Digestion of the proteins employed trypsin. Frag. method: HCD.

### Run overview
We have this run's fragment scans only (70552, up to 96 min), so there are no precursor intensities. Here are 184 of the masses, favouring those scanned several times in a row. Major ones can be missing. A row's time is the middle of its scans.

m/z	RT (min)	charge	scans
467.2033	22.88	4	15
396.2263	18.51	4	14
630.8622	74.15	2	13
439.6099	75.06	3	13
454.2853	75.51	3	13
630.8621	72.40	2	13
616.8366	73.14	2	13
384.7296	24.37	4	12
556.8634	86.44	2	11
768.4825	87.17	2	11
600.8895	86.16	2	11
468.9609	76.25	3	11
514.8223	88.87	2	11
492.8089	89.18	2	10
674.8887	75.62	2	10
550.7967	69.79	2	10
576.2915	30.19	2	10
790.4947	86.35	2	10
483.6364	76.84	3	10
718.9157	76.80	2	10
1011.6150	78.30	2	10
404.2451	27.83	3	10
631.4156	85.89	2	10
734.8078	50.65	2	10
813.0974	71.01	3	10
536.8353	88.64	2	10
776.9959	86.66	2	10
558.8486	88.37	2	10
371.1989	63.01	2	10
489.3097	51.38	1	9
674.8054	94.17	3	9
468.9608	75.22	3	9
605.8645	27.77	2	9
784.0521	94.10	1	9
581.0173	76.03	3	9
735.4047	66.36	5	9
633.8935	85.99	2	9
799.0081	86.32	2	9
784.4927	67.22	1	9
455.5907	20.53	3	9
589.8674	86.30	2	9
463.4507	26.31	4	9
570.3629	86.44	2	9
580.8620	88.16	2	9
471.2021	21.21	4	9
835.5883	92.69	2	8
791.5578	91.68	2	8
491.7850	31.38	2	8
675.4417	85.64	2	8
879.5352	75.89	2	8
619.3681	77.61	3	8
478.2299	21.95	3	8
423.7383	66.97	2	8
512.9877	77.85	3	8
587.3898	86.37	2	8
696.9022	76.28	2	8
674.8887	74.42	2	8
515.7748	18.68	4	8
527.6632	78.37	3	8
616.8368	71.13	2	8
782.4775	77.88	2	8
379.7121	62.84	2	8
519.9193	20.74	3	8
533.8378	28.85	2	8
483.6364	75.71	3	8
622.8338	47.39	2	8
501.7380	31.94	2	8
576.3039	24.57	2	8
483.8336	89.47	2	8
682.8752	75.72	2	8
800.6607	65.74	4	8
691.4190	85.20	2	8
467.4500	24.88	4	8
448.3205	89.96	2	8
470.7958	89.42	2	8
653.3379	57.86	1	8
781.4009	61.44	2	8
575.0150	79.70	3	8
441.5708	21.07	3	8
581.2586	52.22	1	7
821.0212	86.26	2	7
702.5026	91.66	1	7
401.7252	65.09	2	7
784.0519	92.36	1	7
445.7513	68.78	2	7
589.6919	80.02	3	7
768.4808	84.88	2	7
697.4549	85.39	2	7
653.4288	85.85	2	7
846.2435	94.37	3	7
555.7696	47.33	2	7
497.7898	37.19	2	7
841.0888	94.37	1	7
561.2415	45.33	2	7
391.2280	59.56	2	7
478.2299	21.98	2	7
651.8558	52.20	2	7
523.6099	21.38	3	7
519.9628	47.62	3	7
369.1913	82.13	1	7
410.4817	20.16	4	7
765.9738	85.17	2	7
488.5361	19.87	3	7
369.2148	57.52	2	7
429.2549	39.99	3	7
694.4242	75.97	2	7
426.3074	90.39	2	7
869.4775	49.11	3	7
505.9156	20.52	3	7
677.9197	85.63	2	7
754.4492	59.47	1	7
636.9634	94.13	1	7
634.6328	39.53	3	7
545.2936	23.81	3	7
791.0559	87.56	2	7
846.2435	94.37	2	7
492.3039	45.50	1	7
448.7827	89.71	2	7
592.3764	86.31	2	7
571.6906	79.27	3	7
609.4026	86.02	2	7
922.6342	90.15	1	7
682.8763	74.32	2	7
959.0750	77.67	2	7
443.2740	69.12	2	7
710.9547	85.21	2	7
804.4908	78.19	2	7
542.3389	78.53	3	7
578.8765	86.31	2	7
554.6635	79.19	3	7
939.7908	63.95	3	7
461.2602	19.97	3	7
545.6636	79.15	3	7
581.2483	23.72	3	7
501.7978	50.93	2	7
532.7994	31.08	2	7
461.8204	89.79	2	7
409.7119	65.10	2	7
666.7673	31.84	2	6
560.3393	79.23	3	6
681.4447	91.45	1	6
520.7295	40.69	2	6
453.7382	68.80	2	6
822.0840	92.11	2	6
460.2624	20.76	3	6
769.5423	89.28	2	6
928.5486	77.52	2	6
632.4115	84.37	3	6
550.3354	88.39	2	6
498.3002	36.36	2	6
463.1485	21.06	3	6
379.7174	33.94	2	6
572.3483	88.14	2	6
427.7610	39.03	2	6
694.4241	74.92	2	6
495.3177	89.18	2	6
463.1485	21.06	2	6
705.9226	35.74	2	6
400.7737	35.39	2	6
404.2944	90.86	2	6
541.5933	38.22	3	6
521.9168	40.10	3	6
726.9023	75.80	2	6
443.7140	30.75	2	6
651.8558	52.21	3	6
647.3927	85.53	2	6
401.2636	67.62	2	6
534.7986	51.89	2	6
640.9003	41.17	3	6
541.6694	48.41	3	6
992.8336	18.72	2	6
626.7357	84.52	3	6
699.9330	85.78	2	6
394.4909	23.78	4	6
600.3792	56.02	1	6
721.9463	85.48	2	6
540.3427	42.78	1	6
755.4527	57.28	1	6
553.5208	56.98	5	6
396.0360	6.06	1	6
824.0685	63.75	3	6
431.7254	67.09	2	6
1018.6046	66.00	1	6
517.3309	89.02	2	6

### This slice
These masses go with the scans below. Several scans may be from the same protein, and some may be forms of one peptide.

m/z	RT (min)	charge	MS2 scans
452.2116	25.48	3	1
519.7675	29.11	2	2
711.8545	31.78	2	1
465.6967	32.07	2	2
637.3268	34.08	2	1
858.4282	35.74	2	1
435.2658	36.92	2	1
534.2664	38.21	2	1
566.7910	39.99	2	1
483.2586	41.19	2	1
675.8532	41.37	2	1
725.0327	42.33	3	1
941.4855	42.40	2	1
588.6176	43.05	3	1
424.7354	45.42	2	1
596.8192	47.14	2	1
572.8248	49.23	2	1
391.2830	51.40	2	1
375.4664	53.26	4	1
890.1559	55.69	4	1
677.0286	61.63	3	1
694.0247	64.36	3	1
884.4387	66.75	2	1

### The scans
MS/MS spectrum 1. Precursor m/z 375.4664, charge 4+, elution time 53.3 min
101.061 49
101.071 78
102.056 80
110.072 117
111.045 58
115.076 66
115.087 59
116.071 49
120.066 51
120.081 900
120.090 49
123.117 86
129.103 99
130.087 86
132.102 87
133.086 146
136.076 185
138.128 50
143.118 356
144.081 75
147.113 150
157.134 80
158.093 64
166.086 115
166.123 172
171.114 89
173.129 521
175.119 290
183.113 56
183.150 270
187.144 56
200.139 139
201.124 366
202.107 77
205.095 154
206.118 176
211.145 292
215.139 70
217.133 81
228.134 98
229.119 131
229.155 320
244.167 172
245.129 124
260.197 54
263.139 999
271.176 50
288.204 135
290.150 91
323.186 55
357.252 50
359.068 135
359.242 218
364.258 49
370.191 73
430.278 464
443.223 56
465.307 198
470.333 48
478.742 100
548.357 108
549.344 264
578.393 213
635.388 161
Peptide: KRDDLQEAIAALR
Match probability: 90%
Ion assignments: 430.28 = y4, 175.12 = y1, 359.24 = y3, 288.20 = y2, 478.74 = b8^2+, 102.06 = imm E, 101.07 = imm Q, 370.19 = b6-17^2+, 158.09 = y1-17, 443.22 = b7^2+, 271.18 = y2-17

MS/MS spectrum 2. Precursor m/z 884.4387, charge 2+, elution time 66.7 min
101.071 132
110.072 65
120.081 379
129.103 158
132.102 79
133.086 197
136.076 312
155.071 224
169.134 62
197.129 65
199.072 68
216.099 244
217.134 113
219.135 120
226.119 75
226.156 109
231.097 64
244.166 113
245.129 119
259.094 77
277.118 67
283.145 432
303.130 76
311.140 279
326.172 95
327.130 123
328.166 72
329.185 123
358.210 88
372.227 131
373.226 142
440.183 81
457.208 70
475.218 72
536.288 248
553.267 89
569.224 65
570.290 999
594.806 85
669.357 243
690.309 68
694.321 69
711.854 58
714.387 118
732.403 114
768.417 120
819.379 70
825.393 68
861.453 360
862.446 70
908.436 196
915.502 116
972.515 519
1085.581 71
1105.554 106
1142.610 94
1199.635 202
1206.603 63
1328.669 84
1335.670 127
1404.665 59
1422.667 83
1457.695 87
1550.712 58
Peptide: YFEEGGIGFVVPDNPK
Match probability: 99%
Ion assignments: 570.29 = y5, 972.52 = y9, 283.15 = a2, 120.08 = imm F, 136.08 = imm Y, 311.14 = b2, 669.36 = y6, 1199.64 = y12, 129.10 = y1-18, 327.13 = internal PDN, 768.42 = y7, 915.50 = y8, 244.17 = y2, 226.16 = y2-18, 1142.61 = y11, 553.27 = y5-17, 358.21 = y3, 1328.67 = y13, 440.18 = b3, 259.09 = internal EE, 1085.58 = y10, 277.12 = internal FE, 197.13 = internal VP, 569.22 = b4, 231.10 = internal EE-28, 169.13 = internal VP-28

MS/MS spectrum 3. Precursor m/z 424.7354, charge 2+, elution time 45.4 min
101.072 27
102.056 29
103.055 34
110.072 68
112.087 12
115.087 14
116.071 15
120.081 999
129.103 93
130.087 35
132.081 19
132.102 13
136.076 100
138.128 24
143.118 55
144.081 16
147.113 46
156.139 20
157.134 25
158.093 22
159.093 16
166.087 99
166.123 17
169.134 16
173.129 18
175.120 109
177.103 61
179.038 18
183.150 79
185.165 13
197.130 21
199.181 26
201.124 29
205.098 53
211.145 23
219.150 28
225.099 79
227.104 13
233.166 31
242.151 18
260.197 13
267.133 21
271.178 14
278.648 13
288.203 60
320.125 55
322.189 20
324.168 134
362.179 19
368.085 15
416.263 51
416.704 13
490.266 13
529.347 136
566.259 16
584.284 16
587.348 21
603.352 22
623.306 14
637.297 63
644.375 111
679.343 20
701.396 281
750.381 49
Peptide: FGDLQIR
Match probability: 99%
Ion assignments: 120.08 = imm F, 701.40 = y6, 529.35 = y4, 644.38 = y5, 175.12 = y1, 177.10 = a2, 288.20 = y2, 320.13 = b3, 205.10 = b2, 416.26 = y3, 101.07 = imm Q, 158.09 = y1-17, 242.15 = internal LQ, 271.18 = y2-17, 112.09 = imm R-17

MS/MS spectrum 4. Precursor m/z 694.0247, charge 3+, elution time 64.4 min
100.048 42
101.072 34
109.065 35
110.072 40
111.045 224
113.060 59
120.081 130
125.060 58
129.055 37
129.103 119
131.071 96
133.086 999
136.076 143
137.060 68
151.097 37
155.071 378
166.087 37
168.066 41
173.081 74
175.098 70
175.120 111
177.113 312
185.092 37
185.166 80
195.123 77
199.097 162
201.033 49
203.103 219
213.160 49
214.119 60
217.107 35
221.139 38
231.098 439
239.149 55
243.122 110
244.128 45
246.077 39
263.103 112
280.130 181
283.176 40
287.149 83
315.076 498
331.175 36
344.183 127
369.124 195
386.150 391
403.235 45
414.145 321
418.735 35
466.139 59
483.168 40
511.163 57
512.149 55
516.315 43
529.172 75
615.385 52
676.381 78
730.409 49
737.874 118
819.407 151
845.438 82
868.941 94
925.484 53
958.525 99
Peptide: TEIVYSADDKLDDVILDR
Match probability: 99%
Ion assignments: 231.10 = b2, 203.10 = a2, 819.41 = y14^2+, 136.08 = imm Y, 344.18 = b3, 737.87 = y13^2+, 175.12 = y1, 958.53 = y8, 868.94 = y15^2+, 845.44 = y7, 925.48 = y16^2+, 615.39 = y5, 730.41 = y6, 403.24 = y3, 516.32 = y4

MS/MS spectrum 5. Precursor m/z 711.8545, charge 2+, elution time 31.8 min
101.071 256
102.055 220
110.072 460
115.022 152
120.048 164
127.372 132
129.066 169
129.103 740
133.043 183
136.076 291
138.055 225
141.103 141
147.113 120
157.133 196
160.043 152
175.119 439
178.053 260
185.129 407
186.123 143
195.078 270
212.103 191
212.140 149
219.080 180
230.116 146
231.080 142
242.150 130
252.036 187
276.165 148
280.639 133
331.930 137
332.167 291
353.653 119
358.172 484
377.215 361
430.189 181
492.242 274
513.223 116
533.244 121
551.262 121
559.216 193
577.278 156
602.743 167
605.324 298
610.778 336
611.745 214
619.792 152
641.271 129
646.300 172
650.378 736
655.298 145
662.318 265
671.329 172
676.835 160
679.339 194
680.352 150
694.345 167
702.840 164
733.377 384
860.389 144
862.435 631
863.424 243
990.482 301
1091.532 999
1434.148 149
Peptide: LAM[+15.9949]TQEQLDTTR
Match probability: 99%
Ion assignments: 1091.53 = y9, 862.44 = y7, 175.12 = y1, 185.13 = b2, 733.38 = y6, 377.22 = y3, 610.78 = y10-18^2+, 990.48 = y8, 605.32 = y5, 332.17 = b3, 492.24 = y4, 101.07 = imm Q, 102.06 = imm E, 157.13 = a2, 646.30 = y11-18^2+, 702.84 = prec-18^2+, 619.79 = y10^2+, 276.17 = y2, 655.30 = y11^2+

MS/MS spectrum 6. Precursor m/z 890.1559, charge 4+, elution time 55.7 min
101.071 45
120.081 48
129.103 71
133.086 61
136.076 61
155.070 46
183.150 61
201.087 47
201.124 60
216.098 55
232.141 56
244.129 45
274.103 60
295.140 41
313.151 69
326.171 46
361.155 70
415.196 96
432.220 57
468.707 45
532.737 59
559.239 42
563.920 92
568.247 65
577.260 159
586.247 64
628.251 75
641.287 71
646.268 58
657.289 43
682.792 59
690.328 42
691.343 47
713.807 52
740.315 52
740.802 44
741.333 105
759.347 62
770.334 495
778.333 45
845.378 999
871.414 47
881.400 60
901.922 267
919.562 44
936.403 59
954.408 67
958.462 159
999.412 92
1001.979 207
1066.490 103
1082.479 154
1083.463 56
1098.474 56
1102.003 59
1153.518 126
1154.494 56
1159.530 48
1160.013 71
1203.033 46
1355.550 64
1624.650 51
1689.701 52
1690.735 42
Peptide: [+42.0106]-SERPEEPSQASDAESLLPIDEHVEEGHDAEGR
Match probability: 99%
Ion assignments: 845.38 = y15^2+, 770.33 = b6, 901.92 = y16^2+, 1001.98 = y18^2+, 958.46 = y17^2+, 577.26 = b10^2+, 1082.48 = b9, 1153.52 = b10, 741.33 = y7, 1066.49 = y19^2+, 415.20 = b3, 563.92 = y15^3+, 999.41 = y9, 641.29 = b5, 313.15 = internal PSQ, 954.41 = b8, 568.25 = b10-18^2+, 586.25 = internal PSQASD, 1355.55 = b12, 201.12 = internal SL, 274.10 = internal ASD, 532.74 = b9-18^2+, 936.40 = b8-18, 1102.00 = y20^2+, 682.79 = y12^2+, 432.22 = y4, 1098.47 = y10, 232.14 = y2, 216.10 = internal SQ, 740.32 = y13^2+, 713.81 = b13^2+, 1624.65 = b15-18, 1159.53 = y21^2+, 201.09 = internal AE, 691.34 = internal PIDEHV, 326.17 = internal PID, 1203.03 = y22^2+, 778.33 = b14^2+, 101.07 = imm Q, 468.71 = b8-18^2+, 295.14 = internal PSQ-18

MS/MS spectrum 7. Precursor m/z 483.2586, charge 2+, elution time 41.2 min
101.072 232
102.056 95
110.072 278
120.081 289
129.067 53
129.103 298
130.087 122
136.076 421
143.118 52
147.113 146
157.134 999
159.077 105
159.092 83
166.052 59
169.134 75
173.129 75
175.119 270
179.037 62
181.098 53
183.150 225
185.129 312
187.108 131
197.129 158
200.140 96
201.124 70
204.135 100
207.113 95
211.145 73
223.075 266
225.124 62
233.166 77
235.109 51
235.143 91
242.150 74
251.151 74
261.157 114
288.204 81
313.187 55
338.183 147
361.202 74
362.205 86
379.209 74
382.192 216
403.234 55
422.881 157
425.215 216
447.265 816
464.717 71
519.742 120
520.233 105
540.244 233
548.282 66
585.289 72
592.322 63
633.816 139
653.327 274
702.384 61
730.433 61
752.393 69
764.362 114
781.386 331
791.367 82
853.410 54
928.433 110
Peptide: AIQLDSYR
Match probability: 99%
Ion assignments: 157.13 = a2, 136.08 = imm Y, 781.39 = y6, 185.13 = b2, 653.33 = y5, 175.12 = y1, 540.24 = y4, 101.07 = imm Q, 382.19 = y6-18^2+, 425.22 = y3, 338.18 = y2, 764.36 = y6-17, 313.19 = b3

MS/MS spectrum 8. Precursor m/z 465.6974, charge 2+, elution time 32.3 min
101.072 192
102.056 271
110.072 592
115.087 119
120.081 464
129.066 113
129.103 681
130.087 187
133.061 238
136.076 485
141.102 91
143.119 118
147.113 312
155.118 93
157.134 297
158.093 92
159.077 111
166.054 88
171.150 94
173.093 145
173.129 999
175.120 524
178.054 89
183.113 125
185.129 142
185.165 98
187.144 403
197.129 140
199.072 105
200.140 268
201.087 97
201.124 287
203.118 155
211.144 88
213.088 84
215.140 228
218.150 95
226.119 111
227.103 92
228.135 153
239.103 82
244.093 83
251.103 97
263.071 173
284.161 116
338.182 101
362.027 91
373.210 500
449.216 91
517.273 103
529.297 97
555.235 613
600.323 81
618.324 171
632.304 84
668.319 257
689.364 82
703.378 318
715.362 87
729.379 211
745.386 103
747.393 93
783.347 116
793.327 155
Peptide: M[+15.9949]DLGC[+57.0215]YR
Match probability: 99%
Ion assignments: 555.24 = y4, 175.12 = y1, 136.08 = imm Y, 668.32 = y5, 263.07 = b2, 783.35 = y6, 199.07 = b2-64, 338.18 = y2, 158.09 = y1-17

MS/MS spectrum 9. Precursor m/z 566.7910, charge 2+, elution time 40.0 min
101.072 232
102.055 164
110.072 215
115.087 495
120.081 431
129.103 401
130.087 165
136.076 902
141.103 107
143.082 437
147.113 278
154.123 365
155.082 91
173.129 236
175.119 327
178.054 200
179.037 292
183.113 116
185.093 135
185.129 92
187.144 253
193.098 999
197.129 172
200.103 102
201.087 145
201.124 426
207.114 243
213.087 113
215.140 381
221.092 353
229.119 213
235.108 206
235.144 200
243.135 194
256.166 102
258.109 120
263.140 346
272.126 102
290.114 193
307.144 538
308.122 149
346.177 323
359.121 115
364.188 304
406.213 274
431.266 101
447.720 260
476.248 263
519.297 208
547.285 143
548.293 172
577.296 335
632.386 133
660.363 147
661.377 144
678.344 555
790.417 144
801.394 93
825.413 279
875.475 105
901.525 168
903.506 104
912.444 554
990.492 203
Peptide: AADDQLLVC[+57.0215]K
Match probability: 99%
Ion assignments: 307.14 = y2, 115.09 = a2, 143.08 = b2, 129.10 = y1-18, 147.11 = y1, 406.21 = y3, 101.07 = imm Q, 519.30 = y4, 990.49 = y8, 290.11 = y2-17, 130.09 = y1-17, 632.39 = y5, 258.11 = b3, 875.48 = y7

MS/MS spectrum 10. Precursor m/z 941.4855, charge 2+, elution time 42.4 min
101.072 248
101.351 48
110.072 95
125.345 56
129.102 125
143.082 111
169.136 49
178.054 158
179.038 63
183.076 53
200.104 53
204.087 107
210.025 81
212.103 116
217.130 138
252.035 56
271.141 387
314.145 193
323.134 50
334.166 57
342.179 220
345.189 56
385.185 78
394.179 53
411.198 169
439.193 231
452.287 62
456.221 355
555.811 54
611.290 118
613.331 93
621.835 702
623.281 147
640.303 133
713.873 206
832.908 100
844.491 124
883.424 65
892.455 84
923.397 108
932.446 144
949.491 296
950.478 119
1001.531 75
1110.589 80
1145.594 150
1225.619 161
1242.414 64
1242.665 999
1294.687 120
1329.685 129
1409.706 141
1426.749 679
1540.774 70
Peptide: AAQANPSPPVGPALGQHGVN
Match probability: 99%
Ion assignments: 1242.67 = y13, 621.84 = y13^2+, 1426.75 = y15, 271.14 = b3, 456.22 = b5, 949.49 = y10, 101.07 = imm Q, 439.19 = b5-17, 342.18 = b4, 713.87 = y15^2+, 314.15 = internal QAN, 411.20 = internal QANP, 1225.62 = y13-17, 1145.59 = y12, 623.28 = b7-17, 932.45 = y10-17, 1409.71 = y15-17, 640.30 = b7, 1329.69 = y14, 611.29 = y6, 212.10 = internal NP, 143.08 = b2, 110.07 = imm H, 613.33 = y13-17^2+, 892.46 = y9, 385.19 = internal AQAN, 1540.77 = y16, 200.10 = internal AQ

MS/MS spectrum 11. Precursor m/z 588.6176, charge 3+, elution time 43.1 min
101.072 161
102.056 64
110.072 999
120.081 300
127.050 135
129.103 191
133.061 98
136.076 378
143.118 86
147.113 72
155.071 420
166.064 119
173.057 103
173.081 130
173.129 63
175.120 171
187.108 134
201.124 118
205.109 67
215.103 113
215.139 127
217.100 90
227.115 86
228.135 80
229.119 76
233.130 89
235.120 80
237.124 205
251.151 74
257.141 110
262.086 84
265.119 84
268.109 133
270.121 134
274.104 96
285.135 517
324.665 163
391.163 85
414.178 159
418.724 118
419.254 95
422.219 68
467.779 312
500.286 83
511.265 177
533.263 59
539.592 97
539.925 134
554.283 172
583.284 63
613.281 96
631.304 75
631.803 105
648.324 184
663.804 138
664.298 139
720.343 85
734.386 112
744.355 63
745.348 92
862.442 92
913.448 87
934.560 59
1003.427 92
Peptide: FHEAQDGFAIHGINHA
Match probability: 90%
Ion assignments: 110.07 = imm H, 285.14 = b2, 120.08 = imm F, 648.32 = y6, 511.27 = y5, 324.67 = y6^2+, 101.07 = imm Q, 414.18 = b3, 539.93 = y15^3+ M+1, 257.14 = a2, 631.80 = y12-17^2+, 539.59 = y15^3+, 613.28 = b5, 1003.43 = b9, 227.12 = y2, 391.16 = internal DGFA, 631.30 = y6-17, 422.22 = internal HGIN, 102.06 = imm E

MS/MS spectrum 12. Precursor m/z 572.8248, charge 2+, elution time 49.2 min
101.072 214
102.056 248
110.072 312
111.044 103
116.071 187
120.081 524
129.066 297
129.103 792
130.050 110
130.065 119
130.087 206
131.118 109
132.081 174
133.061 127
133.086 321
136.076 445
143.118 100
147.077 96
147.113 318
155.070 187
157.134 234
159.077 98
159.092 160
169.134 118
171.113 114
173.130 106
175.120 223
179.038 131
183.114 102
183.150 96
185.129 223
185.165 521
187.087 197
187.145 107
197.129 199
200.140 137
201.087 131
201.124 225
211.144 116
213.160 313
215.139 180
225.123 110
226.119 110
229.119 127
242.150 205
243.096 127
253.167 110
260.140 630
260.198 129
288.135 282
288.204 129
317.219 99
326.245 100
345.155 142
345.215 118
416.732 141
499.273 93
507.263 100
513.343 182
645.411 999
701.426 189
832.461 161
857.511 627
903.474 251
Peptide: TWGVSTPVAVK
Match probability: 99%
Ion assignments: 129.10 = y1-18, 260.14 = a2, 857.51 = y9, 147.11 = y1, 288.14 = b2, 130.09 = y1-17, 701.43 = y7, 513.34 = y5, 159.09 = imm W, 345.16 = b3, 317.22 = y3

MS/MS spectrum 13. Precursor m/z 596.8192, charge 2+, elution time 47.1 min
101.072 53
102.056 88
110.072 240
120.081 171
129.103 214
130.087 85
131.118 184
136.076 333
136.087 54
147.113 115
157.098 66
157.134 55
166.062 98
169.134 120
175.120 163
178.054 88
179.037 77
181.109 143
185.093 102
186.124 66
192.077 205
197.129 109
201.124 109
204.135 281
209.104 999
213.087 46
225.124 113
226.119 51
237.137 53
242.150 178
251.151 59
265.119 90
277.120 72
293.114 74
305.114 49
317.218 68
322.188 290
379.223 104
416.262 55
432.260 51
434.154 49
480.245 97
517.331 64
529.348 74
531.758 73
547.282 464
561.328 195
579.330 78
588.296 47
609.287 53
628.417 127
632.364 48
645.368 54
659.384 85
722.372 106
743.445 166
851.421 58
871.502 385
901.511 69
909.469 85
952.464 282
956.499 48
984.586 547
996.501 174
Peptide: VPSNYDSLIGK
Match probability: 99%
Ion assignments: 547.28 = y10^2+, 136.08 = imm Y, 204.14 = y2, 129.10 = y1-18, 996.50 = y9, 169.13 = a2, 147.11 = y1, 197.13 = b2, 909.47 = y8, 130.09 = y1-17, 317.22 = y3, 186.12 = y2-18, 517.33 = y5, 632.36 = y6, 588.30 = prec-17^2+

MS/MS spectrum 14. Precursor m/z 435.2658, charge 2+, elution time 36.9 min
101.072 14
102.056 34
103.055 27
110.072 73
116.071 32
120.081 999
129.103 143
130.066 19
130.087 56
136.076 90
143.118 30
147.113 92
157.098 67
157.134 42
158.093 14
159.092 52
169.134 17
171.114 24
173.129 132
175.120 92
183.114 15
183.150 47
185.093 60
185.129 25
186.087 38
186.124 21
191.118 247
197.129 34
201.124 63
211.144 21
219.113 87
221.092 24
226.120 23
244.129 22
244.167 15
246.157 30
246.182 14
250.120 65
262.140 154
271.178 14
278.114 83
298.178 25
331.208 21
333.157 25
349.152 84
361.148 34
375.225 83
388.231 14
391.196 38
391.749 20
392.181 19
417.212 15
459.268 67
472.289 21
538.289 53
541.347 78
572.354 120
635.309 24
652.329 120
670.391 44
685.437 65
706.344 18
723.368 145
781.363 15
Peptide: SPILANVR
Match probability: 90%
Ion assignments: 572.35 = y5, 175.12 = y1, 459.27 = y4, 157.10 = a2, 685.44 = y6, 185.09 = b2, 298.18 = b3, 391.75 = y7^2+, 158.09 = y1-17, 388.23 = y3

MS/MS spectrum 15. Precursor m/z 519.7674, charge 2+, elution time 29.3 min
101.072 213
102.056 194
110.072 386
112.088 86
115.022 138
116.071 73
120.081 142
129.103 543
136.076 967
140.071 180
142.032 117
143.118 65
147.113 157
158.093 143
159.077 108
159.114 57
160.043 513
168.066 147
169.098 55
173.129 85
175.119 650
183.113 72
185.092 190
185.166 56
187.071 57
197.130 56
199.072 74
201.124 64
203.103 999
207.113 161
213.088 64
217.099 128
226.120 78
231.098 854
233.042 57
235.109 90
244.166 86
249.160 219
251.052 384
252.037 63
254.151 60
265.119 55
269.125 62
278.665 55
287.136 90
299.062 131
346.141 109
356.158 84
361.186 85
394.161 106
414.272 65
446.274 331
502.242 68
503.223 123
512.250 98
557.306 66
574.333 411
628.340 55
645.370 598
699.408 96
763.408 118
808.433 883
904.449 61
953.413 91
Peptide: TEYAQGTLR
Match probability: 99%
Ion assignments: 203.10 = a2, 136.08 = imm Y, 808.43 = y7, 231.10 = b2, 175.12 = y1, 645.37 = y6, 574.33 = y5, 446.27 = y4, 101.07 = imm Q, 102.06 = imm E, 207.11 = internal YA-28, 158.09 = y1-17, 159.08 = internal GT, 394.16 = b3, 287.14 = internal QGT, 235.11 = internal YA, 112.09 = imm R-17, 557.31 = y5-17, 213.09 = b2-18, 269.13 = internal QGT-18, 628.34 = y6-17, 278.67 = y5-18^2+

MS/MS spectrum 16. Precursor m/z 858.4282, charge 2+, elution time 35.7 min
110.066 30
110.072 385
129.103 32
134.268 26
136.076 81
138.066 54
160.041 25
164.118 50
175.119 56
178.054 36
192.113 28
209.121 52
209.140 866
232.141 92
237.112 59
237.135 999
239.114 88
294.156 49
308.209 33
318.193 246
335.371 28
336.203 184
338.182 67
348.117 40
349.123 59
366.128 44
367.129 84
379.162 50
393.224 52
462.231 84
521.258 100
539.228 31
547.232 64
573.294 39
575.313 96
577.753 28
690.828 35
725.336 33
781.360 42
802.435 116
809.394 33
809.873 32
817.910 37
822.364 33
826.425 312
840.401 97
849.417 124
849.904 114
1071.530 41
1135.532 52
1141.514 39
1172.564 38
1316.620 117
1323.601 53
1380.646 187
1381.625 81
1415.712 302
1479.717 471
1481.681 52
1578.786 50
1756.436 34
Peptide: HVVGSTAM[+15.9949]DQVLTEGR
Match probability: 99%
Ion assignments: 237.14 = b2, 209.14 = a2, 1479.72 = y14, 110.07 = imm H, 826.43 = prec-64^2+, 1415.71 = y14-64, 318.19 = b3-18, 1380.65 = y13, 336.20 = b3, 849.42 = prec-18^2+, 802.44 = y7, 849.90 = prec-17^2+, 575.31 = y5, 232.14 = y2, 462.23 = y4, 175.12 = y1, 1323.60 = y12, 1135.53 = y10, 393.22 = b4, 1578.79 = y15, 781.36 = b8-18, 1141.51 = b11, 690.83 = y13^2+, 308.21 = a3

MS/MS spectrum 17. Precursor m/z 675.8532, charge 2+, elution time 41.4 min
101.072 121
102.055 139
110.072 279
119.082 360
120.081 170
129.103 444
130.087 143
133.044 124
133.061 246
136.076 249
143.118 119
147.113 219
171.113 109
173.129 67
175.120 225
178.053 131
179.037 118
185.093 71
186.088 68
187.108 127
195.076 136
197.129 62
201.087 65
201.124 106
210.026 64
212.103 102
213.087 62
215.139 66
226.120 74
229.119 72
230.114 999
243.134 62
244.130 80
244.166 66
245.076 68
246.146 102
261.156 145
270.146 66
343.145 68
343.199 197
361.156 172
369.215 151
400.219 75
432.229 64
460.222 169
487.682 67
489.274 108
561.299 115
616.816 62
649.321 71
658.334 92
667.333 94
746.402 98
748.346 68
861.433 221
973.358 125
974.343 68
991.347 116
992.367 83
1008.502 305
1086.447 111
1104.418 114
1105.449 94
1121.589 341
Peptide: TQLFDEKDLNK
Match probability: 99%
Ion assignments: 230.11 = b2, 129.10 = y1-18, 1121.59 = y9, 1008.50 = y8, 861.43 = y7, 147.11 = y1, 343.20 = b3, 120.08 = imm F, 261.16 = y2, 130.09 = y1-17, 102.06 = imm E, 101.07 = imm Q, 561.30 = y9^2+, 212.10 = b2-18, 746.40 = y6, 667.33 = prec-17^2+, 244.13 = y2-17, 213.09 = b2-17, 616.82 = y10-17^2+

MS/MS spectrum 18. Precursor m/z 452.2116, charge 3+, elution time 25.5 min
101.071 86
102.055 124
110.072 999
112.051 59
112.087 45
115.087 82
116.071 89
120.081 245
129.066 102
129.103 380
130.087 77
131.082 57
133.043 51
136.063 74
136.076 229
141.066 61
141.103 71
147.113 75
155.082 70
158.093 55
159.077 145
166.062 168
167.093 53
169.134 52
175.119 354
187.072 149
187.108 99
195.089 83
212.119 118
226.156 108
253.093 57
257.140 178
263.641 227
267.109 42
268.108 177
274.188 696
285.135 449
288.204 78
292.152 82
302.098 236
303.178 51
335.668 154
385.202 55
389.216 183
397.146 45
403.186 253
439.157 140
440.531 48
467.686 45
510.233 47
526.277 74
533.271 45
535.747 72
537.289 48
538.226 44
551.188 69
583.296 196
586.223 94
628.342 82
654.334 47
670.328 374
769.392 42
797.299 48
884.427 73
Peptide: FHGEDVSGHDVR
Match probability: 99%
Ion assignments: 110.07 = imm H, 274.19 = y2, 285.14 = b2, 670.33 = y6, 175.12 = y1, 403.19 = y11^3+, 120.08 = imm F, 302.10 = internal GED, 263.64 = y4^2+, 583.30 = y5, 389.22 = y3, 257.14 = a2, 335.67 = y6^2+, 187.07 = internal GE, 159.08 = internal GE-28, 439.16 = internal HGED, 102.06 = imm E, 187.11 = internal VS, 586.22 = b5, 195.09 = internal HG, 292.15 = y5^2+, 526.28 = y4, 884.43 = y8, 535.75 = y10^2+, 253.09 = internal HD, 158.09 = y1-17, 385.20 = y7^2+, 167.09 = internal HG-28, 397.15 = internal SGHD, 112.09 = imm R-17, 769.39 = y7

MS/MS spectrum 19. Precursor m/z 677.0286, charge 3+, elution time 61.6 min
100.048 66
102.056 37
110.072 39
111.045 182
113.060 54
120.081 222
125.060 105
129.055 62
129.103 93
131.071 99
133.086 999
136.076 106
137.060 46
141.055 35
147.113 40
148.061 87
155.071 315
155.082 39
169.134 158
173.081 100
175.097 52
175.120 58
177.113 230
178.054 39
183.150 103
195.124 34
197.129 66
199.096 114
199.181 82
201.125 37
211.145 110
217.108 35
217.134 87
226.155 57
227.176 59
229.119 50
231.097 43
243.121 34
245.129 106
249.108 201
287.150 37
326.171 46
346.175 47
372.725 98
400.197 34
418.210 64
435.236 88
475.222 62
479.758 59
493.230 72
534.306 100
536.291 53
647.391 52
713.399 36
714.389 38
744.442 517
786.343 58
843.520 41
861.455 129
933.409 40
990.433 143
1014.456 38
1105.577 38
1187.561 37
Peptide: VYHEEQFGPVVPIVPYR
Match probability: 99%
Ion assignments: 744.44 = y6, 120.08 = imm F, 990.43 = b8, 136.08 = imm Y, 245.13 = b2-18, 534.31 = y4, 372.73 = y6^2+, 435.24 = y3, 418.21 = y3-17, 786.34 = b6, 175.12 = y1, 647.39 = y5, 933.41 = b7, 110.07 = imm H, 102.06 = imm E, 400.20 = b3

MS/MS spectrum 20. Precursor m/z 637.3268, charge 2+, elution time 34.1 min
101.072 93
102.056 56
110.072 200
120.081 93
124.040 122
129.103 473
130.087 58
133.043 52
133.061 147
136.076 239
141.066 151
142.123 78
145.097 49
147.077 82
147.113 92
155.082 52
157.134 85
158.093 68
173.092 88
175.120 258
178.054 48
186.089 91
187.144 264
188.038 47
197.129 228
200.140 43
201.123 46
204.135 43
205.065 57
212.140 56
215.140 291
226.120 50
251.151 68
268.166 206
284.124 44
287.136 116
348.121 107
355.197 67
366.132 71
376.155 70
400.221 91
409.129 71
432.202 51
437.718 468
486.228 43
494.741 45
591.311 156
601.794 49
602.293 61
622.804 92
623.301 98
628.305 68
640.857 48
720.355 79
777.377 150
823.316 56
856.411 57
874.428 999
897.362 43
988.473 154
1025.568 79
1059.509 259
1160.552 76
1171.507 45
Peptide: ITANPGESTLDR
Match probability: 99%
Ion assignments: 874.43 = y8, 437.72 = y8^2+, 215.14 = b2, 187.14 = a2, 1059.51 = y10, 175.12 = y1, 197.13 = b2-18, 268.17 = b3-18, 591.31 = y5, 988.47 = y9, 777.38 = y7, 287.14 = internal TAN, 186.09 = internal AN, 400.22 = b4, 173.09 = internal TA, 720.36 = y6, 1160.55 = y11, 158.09 = y1-17, 856.41 = y8-18, 102.06 = imm E, 155.08 = internal PG, 145.10 = internal TA-28, 494.74 = y9^2+, 284.12 = internal PGE, 486.23 = y9-17^2+

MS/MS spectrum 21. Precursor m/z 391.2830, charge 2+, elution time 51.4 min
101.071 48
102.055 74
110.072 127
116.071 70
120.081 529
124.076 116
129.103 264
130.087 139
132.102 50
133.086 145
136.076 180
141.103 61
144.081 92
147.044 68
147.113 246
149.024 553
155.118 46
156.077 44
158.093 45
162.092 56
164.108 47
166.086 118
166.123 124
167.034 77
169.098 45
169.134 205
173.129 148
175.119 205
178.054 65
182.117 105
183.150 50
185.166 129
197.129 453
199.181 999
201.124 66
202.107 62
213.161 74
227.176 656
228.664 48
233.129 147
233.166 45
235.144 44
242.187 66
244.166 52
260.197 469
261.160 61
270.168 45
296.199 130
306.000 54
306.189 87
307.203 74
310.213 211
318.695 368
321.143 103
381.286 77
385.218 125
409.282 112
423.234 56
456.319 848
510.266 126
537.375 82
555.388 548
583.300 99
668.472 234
Peptide: LLVPVIK
Match probability: 98%
Ion assignments: 199.18 = a2, 456.32 = y4, 227.18 = b2, 555.39 = y5, 260.20 = y2, 129.10 = y1-18, 147.11 = y1, 668.47 = y6, 310.21 = internal LVP, 130.09 = y1-17, 296.20 = internal VPV, 409.28 = internal LVPV, 242.19 = y2-18, 228.66 = y4^2+

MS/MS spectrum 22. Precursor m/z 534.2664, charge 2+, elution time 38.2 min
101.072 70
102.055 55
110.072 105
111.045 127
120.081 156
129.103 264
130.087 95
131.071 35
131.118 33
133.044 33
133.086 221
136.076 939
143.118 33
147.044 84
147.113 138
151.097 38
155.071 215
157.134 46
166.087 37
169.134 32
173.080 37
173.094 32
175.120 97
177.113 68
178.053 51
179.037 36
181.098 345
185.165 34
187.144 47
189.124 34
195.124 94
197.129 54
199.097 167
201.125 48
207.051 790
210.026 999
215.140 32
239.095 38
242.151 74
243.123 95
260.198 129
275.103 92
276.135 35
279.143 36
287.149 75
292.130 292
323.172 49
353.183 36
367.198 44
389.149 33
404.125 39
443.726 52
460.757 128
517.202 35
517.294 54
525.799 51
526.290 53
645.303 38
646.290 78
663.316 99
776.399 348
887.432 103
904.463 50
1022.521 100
Peptide: YQIQC[+57.0215]DLK
Match probability: 99%
Ion assignments: 136.08 = imm Y, 776.40 = y6, 292.13 = b2, 129.10 = y1-18, 147.11 = y1, 260.20 = y2, 887.43 = y7-17, 663.32 = y5, 130.09 = y1-17, 275.10 = b2-17, 646.29 = y5-17, 101.07 = imm Q, 443.73 = y7-18^2+, 904.46 = y7, 404.13 = internal QC[+57.0215]D, 645.30 = y5-18, 389.15 = internal C[+57.0215]DL, 133.04 = imm C(cam)

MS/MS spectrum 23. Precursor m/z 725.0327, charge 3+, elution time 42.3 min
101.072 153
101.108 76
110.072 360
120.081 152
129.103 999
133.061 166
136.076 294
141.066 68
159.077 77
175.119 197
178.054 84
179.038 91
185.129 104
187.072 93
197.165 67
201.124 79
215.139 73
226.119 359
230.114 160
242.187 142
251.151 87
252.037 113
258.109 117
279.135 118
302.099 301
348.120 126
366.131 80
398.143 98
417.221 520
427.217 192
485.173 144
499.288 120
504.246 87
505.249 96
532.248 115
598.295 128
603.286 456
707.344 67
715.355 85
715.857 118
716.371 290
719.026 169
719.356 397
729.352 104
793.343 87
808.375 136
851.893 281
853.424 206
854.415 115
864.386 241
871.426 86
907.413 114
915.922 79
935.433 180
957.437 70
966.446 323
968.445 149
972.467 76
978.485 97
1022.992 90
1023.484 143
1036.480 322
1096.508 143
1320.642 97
Peptide: KLTQSYQEVQDHLADGANR
Match probability: 99%
Ion assignments: 417.22 = y4, 603.29 = y6, 719.36 = prec-17^3+, 110.07 = imm H, 966.45 = y17^2+, 136.08 = imm Y, 716.37 = y7, 851.89 = y15^2+, 853.42 = y8, 175.12 = y1, 427.22 = y8^2+, 719.03 = prec-18^3+, 230.11 = internal TQ, 101.07 = imm Q, 968.45 = y9, 1096.51 = y10, 242.19 = b2, 808.38 = y14^2+, 598.30 = y11^2+, 258.11 = internal QE, 532.25 = y5, 907.41 = y16-17^2+, 729.35 = b12^2+, 185.13 = internal LA, 1320.64 = b11, 978.49 = b8, 187.07 = internal AD, 1022.99 = y18^2+, 251.15 = internal HL, 915.92 = y16^2+, 159.08 = internal AD-28, 101.11 = a1, 215.14 = internal LT, 957.44 = y17-18^2+

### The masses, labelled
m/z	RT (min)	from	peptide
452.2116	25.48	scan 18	FHGEDVSGHDVR
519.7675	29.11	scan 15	TEYAQGTLR
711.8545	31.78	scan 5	LAM[+15.9949]TQEQLDTTR
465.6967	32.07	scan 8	M[+15.9949]DLGC[+57.0215]YR
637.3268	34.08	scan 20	ITANPGESTLDR
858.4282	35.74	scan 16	HVVGSTAM[+15.9949]DQVLTEGR
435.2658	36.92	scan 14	SPILANVR
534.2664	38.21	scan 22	YQIQC[+57.0215]DLK
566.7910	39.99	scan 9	AADDQLLVC[+57.0215]K
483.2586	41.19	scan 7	AIQLDSYR
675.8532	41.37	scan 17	TQLFDEKDLNK
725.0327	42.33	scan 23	KLTQSYQEVQDHLADGANR
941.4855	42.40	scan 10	AAQANPSPPVGPALGQHGVN
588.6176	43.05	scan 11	FHEAQDGFAIHGINHA
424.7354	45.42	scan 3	FGDLQIR
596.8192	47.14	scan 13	VPSNYDSLIGK
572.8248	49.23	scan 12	TWGVSTPVAVK
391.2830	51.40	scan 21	LLVPVIK
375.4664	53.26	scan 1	KRDDLQEAIAALR
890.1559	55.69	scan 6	[+42.0106]-SERPEEPSQASDAESLLPIDEHVEEGHDAEGR
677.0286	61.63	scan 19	VYHEEQFGPVVPIVPYR
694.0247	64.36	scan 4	TEIVYSADDKLDDVILDR
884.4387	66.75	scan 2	YFEEGGIGFVVPDNPK